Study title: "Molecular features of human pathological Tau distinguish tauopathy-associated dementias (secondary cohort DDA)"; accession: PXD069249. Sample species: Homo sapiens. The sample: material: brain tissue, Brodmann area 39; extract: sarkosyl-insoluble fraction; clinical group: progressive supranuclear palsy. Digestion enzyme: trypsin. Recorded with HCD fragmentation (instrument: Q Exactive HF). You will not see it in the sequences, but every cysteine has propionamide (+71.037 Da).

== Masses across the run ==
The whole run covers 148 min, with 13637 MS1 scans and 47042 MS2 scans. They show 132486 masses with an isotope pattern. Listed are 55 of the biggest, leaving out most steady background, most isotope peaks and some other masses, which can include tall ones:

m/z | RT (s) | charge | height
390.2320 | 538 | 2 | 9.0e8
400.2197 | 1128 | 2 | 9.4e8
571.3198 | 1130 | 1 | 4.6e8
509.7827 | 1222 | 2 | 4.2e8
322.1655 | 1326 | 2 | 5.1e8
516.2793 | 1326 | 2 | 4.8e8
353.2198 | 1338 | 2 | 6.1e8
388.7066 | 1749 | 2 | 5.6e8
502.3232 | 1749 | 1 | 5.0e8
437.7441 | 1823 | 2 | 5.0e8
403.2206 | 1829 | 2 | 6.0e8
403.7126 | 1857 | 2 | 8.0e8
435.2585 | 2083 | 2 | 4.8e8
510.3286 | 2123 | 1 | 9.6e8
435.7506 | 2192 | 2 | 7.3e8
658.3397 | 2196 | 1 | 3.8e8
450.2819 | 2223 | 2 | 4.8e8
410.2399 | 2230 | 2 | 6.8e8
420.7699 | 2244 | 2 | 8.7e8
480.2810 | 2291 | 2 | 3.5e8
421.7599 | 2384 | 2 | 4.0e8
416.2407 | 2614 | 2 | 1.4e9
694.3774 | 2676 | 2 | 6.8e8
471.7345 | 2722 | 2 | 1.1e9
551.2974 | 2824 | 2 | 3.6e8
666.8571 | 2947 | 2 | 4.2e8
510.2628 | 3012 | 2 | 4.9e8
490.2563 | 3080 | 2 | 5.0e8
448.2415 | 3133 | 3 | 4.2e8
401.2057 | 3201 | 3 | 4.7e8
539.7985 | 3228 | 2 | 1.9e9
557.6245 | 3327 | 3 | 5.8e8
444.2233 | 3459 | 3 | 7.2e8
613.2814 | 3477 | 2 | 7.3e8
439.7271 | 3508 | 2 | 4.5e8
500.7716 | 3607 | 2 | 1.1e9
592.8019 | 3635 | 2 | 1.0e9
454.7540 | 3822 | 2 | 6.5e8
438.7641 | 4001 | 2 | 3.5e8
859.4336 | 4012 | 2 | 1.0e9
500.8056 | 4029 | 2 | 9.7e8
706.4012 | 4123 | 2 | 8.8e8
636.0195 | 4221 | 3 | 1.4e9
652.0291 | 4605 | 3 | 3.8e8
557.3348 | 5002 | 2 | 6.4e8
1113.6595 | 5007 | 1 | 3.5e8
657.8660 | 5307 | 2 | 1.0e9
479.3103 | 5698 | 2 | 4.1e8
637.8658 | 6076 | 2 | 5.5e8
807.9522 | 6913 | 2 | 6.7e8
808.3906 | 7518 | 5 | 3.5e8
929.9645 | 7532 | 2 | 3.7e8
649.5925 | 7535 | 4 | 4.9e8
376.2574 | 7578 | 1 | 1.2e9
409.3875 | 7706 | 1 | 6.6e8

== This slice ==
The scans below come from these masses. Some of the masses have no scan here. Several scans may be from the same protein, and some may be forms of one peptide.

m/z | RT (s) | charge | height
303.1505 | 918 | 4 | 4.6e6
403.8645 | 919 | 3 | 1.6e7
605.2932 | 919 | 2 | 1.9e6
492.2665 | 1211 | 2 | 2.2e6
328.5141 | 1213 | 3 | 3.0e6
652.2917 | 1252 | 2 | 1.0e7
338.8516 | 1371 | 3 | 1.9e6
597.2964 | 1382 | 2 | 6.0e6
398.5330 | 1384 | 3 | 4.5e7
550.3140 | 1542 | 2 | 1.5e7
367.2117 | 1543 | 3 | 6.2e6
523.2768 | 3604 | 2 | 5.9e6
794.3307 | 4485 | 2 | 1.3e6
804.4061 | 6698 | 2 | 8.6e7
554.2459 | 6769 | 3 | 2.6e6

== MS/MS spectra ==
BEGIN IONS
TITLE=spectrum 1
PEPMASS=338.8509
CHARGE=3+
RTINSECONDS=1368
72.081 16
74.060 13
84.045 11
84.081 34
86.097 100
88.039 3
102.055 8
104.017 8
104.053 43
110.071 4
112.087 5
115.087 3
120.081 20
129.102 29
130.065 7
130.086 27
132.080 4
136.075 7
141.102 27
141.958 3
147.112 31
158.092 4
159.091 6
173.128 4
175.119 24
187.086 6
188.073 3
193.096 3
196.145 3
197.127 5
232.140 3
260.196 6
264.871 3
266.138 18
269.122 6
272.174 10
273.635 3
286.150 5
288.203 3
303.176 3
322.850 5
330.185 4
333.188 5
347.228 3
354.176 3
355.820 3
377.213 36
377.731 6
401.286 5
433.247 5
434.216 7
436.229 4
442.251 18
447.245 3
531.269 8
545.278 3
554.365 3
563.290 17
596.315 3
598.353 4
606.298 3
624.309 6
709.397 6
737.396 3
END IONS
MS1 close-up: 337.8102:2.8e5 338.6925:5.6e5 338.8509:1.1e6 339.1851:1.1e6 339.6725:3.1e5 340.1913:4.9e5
Candidate sequences:
#1 MERPGPSLK, almost certain
Protein: Inositol-3-phosphate synthase 1 (ISYNA1, Q9NPH2)
Peak assignments:
147.112	y1
74.060	y1++
260.196	y2
347.228	y3
598.353	y6
377.731	y7++
442.251	y8++
129.102	y1-H2O
130.086	y1-NH3
433.247	y8-H2O++
84.045	E-H2O immonium
84.081	K-NH3 immonium
86.097	L/I immonium
102.055	E immonium
104.053	M immonium
112.087	R-NH3 immonium

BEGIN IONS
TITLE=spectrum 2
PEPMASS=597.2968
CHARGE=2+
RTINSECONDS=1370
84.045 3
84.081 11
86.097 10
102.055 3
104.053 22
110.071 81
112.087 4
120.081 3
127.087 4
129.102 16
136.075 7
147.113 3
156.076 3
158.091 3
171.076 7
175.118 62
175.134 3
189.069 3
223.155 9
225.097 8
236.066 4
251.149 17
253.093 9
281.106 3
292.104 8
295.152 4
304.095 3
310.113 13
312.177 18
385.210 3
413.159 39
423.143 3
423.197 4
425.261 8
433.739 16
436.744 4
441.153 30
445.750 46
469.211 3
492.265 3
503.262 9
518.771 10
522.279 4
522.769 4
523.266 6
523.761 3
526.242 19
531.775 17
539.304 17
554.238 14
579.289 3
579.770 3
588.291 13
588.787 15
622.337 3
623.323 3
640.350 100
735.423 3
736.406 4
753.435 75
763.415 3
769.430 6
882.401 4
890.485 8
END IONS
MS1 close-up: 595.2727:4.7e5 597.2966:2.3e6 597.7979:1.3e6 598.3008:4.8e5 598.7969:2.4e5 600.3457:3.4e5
Candidate sequences:
#1 MGDHLTNLHR, almost certain
Protein: Ferritin light chain (FTL, P02792)
Peak assignments:
175.118	y1
312.177	y2
425.261	y3
539.304	y4
640.350	y5
753.435	y6
890.485	y7
445.750	y7++
503.262	y8++
531.775	y9++
189.069	b2
304.095	b3
441.153	b4
554.238	b5
158.091	y1-NH3
295.152	y2-NH3
522.279	y4-NH3
622.337	y5-H2O
623.323	y5-NH3
735.423	y6-H2O
736.406	y6-NH3
436.744	y7-H2O++
522.769	y9-H2O++
523.266	y9-NH3++
423.143	b4-H2O
413.159	a4
526.242	a5
588.291	parent-H2O++
223.155	internal-HL-CO
225.097	internal-DH-CO
251.149	internal-HL
253.093	internal-DH
310.113	internal-GDH
423.197	internal-GDHL
86.097	L/I immonium
104.053	M immonium
110.071	H immonium
112.087	R-NH3 immonium
588.787	parent-H2O++ isotope

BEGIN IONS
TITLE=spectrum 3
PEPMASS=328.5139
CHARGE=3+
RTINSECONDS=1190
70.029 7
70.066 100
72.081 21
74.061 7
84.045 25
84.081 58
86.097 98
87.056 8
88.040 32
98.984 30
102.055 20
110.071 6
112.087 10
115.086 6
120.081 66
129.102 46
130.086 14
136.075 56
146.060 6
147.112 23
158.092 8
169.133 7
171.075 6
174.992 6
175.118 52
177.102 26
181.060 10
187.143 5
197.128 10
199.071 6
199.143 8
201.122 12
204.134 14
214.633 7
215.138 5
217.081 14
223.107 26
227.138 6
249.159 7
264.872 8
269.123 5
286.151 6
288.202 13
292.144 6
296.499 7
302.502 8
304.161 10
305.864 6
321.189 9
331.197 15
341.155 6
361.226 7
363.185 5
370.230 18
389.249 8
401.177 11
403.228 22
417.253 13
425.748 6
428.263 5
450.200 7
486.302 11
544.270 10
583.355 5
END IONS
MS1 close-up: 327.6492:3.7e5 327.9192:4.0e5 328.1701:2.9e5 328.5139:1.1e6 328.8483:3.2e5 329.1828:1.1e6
Candidate sequences:
#1 DERPPTLR, almost certain
Protein: Isoform LCRMP-1 of Dihydropyrimidinase-related protein 1 (CRMP1, Q14194-2)
Peak assignments:
175.118	y1
288.202	y2
389.249	y3
486.302	y4
583.355	y5
370.230	y6++
401.177	b3
158.092	y1-NH3
361.226	y6-H2O++
425.748	y7-H2O++
88.040	a1
217.081	a2
70.066	P immonium
74.061	T immonium
84.045	E-H2O immonium
86.097	L/I immonium
102.055	E immonium
112.087	R-NH3 immonium

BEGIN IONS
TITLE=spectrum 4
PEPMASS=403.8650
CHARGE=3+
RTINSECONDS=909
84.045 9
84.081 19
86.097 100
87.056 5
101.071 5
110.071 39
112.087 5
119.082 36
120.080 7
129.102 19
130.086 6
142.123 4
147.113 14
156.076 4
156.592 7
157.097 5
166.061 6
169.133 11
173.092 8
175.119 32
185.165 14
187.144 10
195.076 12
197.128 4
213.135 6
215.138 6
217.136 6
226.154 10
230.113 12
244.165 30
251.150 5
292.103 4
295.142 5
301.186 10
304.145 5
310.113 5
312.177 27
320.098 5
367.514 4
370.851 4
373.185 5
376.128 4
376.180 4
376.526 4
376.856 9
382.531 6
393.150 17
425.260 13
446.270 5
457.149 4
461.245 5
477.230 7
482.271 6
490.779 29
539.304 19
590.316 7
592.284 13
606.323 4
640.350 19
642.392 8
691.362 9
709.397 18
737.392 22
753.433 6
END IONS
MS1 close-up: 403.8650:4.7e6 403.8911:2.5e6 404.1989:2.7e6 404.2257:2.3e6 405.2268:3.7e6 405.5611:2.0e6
Compared with scan 2, the neutral mass is about 15.99 Da heavier. The peaks in common include scan 2's y1, y2, y3, y4, y5 and y6. Shifted by that mass: that scan's b4 to 457.149.
Candidate sequences:
#1 M(ox)GDHLTNLHR, almost certain
Protein: Ferritin light chain (FTL, P02792)
Peak assignments:
175.119	y1
312.177	y2
156.592	y2++
425.260	y3
213.135	y3++
539.304	y4
640.350	y5
753.433	y6
457.149	b4
393.150	b4-CH4SO
382.531	parent-CH4SO+++
310.113	internal-GDH
86.097	L/I immonium
87.056	N immonium
110.071	H immonium
112.087	R-NH3 immonium

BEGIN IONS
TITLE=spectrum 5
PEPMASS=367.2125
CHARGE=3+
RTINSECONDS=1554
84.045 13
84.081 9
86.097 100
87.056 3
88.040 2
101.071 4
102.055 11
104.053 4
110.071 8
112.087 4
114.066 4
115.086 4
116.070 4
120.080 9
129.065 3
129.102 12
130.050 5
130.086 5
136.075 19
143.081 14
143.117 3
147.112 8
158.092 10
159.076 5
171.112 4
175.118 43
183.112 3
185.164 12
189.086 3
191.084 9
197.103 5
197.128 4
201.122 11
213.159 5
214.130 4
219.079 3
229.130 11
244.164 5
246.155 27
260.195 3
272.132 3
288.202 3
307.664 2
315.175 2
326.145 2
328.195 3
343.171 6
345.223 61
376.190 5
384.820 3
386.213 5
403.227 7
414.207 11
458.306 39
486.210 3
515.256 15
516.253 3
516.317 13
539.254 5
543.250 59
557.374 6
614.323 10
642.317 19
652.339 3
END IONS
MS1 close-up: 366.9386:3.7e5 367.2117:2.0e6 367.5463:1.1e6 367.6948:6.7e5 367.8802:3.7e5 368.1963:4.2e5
Candidate sequences:
#1 GREAEVLVAR, almost certain
Protein: Brevican core protein (BCAN, Q96GW7)
Peak assignments:
175.118	y1
246.155	y2
345.223	y3
458.306	y4
557.374	y5
214.130	b2
343.171	b3
414.207	b4
543.250	b5
642.317	b6
158.092	y1-NH3
229.130	y2-NH3
328.195	y3-NH3
197.103	b2-NH3
326.145	b3-NH3
315.175	a3
386.213	a4
515.256	a5
614.323	a6
143.117	internal-VA-CO
171.112	internal-VA
185.164	internal-VL-CO
213.159	internal-VL
84.045	E-H2O immonium
86.097	L/I immonium
102.055	E immonium
112.087	R-NH3 immonium

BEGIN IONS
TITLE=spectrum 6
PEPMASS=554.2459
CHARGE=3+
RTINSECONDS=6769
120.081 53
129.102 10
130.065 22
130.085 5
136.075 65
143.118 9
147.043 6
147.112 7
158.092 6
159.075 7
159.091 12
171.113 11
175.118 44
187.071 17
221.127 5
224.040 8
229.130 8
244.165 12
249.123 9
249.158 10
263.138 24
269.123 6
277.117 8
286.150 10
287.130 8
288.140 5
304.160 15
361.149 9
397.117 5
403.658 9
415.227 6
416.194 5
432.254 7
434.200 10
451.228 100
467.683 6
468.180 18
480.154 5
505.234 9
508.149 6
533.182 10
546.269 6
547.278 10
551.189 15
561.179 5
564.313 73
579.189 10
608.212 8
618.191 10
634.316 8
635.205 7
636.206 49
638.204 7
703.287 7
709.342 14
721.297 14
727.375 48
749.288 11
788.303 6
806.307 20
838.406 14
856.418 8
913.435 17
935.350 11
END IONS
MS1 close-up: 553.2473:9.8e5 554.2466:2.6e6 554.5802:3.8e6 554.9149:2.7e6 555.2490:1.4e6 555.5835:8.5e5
Candidate sequences:
#1 LGGPEAGLGEYLFER + an iron(III) ion in place of three protons (+52.911 Da) (site open), highly likely
Protein: Ferritin light chain (FTL, P02792)
Peak assignments:
175.118	y1
304.160	y2
451.228	y3
564.313	y4
727.375	y5
856.418	y6
913.435	y7
171.113	b2
158.092	y1-NH3
286.150	y2-H2O
287.130	y2-NH3
434.200	y3-NH3
838.406	y6-H2O
143.118	a2
159.075	internal-GE-CO
187.071	internal-GE
249.123	internal-FE-CO
277.117	internal-FE
120.081	F immonium
136.075	Y immonium

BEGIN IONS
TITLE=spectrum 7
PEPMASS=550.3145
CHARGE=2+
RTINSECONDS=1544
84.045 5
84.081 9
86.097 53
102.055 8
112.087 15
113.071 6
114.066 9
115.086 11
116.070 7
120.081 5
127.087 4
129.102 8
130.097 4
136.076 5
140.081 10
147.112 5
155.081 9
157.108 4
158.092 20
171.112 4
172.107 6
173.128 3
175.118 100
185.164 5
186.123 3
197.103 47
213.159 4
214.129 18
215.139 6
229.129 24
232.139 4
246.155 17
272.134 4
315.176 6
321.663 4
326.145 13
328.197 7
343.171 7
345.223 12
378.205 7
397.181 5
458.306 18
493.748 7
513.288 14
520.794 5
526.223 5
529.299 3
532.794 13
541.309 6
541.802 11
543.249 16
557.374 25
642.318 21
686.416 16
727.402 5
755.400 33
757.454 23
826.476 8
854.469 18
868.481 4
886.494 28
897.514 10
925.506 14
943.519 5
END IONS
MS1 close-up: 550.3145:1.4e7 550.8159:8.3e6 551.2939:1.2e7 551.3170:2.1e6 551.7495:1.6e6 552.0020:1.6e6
The same neutral mass as scan 5, at another charge and at about the same time. Recurring here: scan 5's b3, b5, b6, y1, y2, y3, y4 and y5.
Candidate sequences:
#1 GREAEVLVAR, almost certain
Protein: Brevican core protein (BCAN, Q96GW7)
Peak assignments:
175.118	y1
246.155	y2
345.223	y3
458.306	y4
557.374	y5
686.416	y6
757.454	y7
886.494	y8
214.129	b2
343.171	b3
543.249	b5
642.318	b6
321.663	b6++
755.400	b7
378.205	b7++
854.469	b8
925.506	b9
157.108	y1-H2O
158.092	y1-NH3
229.129	y2-NH3
328.197	y3-NH3
868.481	y8-H2O
513.288	y9-NH3++
197.103	b2-NH3
326.145	b3-NH3
397.181	b4-NH3
526.223	b5-NH3
315.176	a3
727.402	a7
826.476	a8
897.514	a9
541.309	parent-H2O++
541.802	parent-NH3++
171.112	internal-VA
185.164	internal-VL-CO
213.159	internal-VL
84.045	E-H2O immonium
86.097	L/I immonium
102.055	E immonium
112.087	R-NH3 immonium

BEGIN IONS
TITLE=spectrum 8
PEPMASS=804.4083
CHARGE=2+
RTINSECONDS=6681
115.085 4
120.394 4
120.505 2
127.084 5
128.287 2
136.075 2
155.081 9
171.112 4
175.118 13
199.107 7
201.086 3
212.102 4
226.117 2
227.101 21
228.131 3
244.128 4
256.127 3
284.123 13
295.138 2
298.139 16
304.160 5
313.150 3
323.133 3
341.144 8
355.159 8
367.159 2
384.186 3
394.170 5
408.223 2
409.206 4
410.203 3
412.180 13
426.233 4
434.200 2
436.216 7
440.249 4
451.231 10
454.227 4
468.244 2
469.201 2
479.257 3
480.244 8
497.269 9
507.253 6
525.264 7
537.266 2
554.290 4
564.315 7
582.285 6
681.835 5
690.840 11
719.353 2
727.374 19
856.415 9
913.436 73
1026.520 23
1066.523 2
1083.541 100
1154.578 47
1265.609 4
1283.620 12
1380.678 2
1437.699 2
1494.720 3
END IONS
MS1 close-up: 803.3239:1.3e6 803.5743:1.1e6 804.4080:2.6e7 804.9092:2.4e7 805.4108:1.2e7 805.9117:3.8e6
Compared with scan 6, the neutral mass is about 52.91 Da lighter. The peaks in common include that scan's b2, y1, y2, y3, y4, y5, y6 and y7.
Candidate sequences:
#1 LGGPEAGLGEYLFER, almost certain
Protein: Ferritin light chain (FTL, P02792)
Peak assignments:
175.118	y1
304.160	y2
451.231	y3
564.315	y4
727.374	y5
856.415	y6
913.436	y7
1026.520	y8
1083.541	y9
1154.578	y10
1283.620	y11
1380.678	y12
690.840	y12++
1437.699	y13
719.353	y13++
1494.720	y14
171.112	b2
228.131	b3
454.227	b5
525.264	b6
582.285	b7
434.200	y3-NH3
1066.523	y9-NH3
1265.609	y11-H2O
681.835	y12-H2O++
436.216	b5-H2O
507.253	b6-H2O
426.233	a5
497.269	a6
554.290	a7
127.084	internal-GP-CO
155.081	internal-GP
199.107	internal-PE-CO
201.086	internal-EA
212.102	internal-GGP
227.101	internal-PE
284.123	internal-GPE
298.139	internal-PEA
341.144	internal-GGPE
355.159	internal-GPEA
468.244	internal-PEAGL
136.075	Y immonium

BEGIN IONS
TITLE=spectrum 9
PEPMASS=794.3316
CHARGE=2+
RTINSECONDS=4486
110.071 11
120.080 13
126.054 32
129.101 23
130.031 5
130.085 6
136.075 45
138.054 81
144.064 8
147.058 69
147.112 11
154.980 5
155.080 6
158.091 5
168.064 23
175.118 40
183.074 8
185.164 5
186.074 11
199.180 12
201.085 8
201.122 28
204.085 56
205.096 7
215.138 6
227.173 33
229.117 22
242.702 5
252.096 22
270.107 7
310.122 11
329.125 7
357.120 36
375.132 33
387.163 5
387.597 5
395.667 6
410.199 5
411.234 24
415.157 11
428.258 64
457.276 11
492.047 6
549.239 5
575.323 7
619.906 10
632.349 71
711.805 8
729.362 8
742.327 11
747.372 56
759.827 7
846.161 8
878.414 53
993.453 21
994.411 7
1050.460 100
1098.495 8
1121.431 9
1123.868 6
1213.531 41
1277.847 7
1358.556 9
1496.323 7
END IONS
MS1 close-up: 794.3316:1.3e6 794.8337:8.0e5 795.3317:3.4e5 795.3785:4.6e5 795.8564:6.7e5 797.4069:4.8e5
Candidate sequences:
#1 EACYGDMDGFPGVR, almost certain
Protein: Brevican core protein (BCAN, Q96GW7)
Peak assignments:
175.118	y1
428.258	y4
575.323	y5
632.349	y6
747.372	y7
878.414	y8
993.453	y9
1050.460	y10
1213.531	y11
201.085	b2
375.132	b3
158.091	y1-NH3
411.234	y4-NH3
729.362	y7-H2O
183.074	b2-H2O
357.120	b3-H2O
155.080	internal-PG
205.096	internal-GF
120.080	F immonium
136.075	Y immonium

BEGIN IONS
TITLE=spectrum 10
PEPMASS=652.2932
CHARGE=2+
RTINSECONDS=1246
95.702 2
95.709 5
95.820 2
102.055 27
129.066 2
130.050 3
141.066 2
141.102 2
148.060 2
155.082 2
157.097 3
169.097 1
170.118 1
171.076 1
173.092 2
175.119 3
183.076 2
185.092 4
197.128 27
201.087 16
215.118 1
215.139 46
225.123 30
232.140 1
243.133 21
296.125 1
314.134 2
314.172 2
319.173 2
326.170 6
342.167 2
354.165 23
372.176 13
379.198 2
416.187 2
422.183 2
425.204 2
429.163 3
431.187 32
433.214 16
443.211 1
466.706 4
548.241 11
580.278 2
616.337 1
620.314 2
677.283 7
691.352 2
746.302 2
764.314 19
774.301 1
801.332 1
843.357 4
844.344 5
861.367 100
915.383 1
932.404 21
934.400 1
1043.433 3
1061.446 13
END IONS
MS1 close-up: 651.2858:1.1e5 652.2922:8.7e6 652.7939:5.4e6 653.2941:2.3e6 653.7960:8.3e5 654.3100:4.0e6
Candidate sequences:
#1 ELEAPSEDNSGR, almost certain
Protein: Brevican core protein (BCAN, Q96GW7)
Peak assignments:
175.119	y1
232.140	y2
319.173	y3
433.214	y4
548.241	y5
677.283	y6
764.314	y7
861.367	y8
431.187	y8++
932.404	y9
466.706	y9++
1061.446	y10
243.133	b2
372.176	b3
443.211	b4
416.187	y4-NH3
746.302	y7-H2O
843.357	y8-H2O
844.344	y8-NH3
422.183	y8-H2O++
915.383	y9-NH3
1043.433	y10-H2O
225.123	b2-H2O
354.165	b3-H2O
425.204	b4-H2O
102.055	a1
215.139	a2
141.102	internal-AP-CO
157.097	internal-PS-CO
169.097	internal-AP
173.092	internal-EA-CO
183.076	internal-EA-H2O
185.092	internal-PS
201.087	internal-EA
296.125	internal-PSE-H2O
314.134	internal-PSE
314.172	internal-LEA
429.163	internal-PSED

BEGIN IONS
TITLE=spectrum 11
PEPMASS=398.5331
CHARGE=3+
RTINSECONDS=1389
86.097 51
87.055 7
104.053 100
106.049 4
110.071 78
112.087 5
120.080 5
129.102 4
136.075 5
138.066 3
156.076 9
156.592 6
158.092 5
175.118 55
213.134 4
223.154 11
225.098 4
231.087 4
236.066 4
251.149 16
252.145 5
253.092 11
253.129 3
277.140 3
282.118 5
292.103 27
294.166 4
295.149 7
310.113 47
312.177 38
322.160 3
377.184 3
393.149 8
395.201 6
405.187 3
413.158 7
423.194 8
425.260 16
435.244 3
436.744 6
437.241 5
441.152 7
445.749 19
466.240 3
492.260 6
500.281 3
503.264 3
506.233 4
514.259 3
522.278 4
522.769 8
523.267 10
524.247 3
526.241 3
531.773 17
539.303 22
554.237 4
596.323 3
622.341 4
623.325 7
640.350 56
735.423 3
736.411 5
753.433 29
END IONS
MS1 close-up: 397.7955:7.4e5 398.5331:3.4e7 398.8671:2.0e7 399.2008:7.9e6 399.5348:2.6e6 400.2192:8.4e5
The same neutral mass as scan 2, at another charge and at about the same time. The peaks in common include scan 2's y2, y3, y4, y5, y6, y7++, y8++ and y9++.
Candidate sequences:
#1 MGDHLTNLHR, almost certain
Protein: Ferritin light chain (FTL, P02792)
Peak assignments:
175.118	y1
312.177	y2
156.592	y2++
425.260	y3
213.134	y3++
539.303	y4
640.350	y5
753.433	y6
445.749	y7++
503.264	y8++
531.773	y9++
441.152	b4
554.237	b5
158.092	y1-NH3
294.166	y2-H2O
295.149	y2-NH3
522.278	y4-NH3
622.341	y5-H2O
623.325	y5-NH3
735.423	y6-H2O
736.411	y6-NH3
436.744	y7-H2O++
437.241	y7-NH3++
522.769	y9-H2O++
413.158	a4
526.241	a5
223.154	internal-HL-CO
225.098	internal-DH-CO
251.149	internal-HL
253.092	internal-DH
310.113	internal-GDH
423.194	internal-GDHL
466.240	internal-HLTN
86.097	L/I immonium
87.055	N immonium
104.053	M immonium
110.071	H immonium
112.087	R-NH3 immonium
523.267	y9-H2O++ isotope

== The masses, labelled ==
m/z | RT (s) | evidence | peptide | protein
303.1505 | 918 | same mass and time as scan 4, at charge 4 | M(ox)GDHLTNLHR | FTL
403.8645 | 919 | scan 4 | M(ox)GDHLTNLHR | FTL
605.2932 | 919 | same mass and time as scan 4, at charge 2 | M(ox)GDHLTNLHR | FTL
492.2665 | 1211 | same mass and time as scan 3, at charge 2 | DERPPTLR | CRMP1
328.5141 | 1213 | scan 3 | DERPPTLR | CRMP1
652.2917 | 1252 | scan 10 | ELEAPSEDNSGR | BCAN
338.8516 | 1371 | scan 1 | MERPGPSLK | ISYNA1
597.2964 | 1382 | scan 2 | MGDHLTNLHR | FTL
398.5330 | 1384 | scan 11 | MGDHLTNLHR | FTL
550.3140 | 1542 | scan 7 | GREAEVLVAR | BCAN
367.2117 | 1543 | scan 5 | GREAEVLVAR | BCAN
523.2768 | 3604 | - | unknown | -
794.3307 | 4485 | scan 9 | EACYGDMDGFPGVR | BCAN
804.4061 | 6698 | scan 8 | LGGPEAGLGEYLFER | FTL
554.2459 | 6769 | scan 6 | LGGPEAGLGEYLFER and an iron(III) ion in place of three protons (+52.911 Da), position not fixed by the fragments | FTL

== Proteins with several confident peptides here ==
- Scans 2, 4, 6, 8 and 11: 2 peptides of Ferritin light chain (FTL, P02792). These scans cover residues 145-169 of its 175 residues.
- Scans 5, 7, 9 and 10: 3 peptides of Brevican core protein (BCAN, Q96GW7). These scans cover residues 85-94, 222-235 and 606-617 of its 911 residues.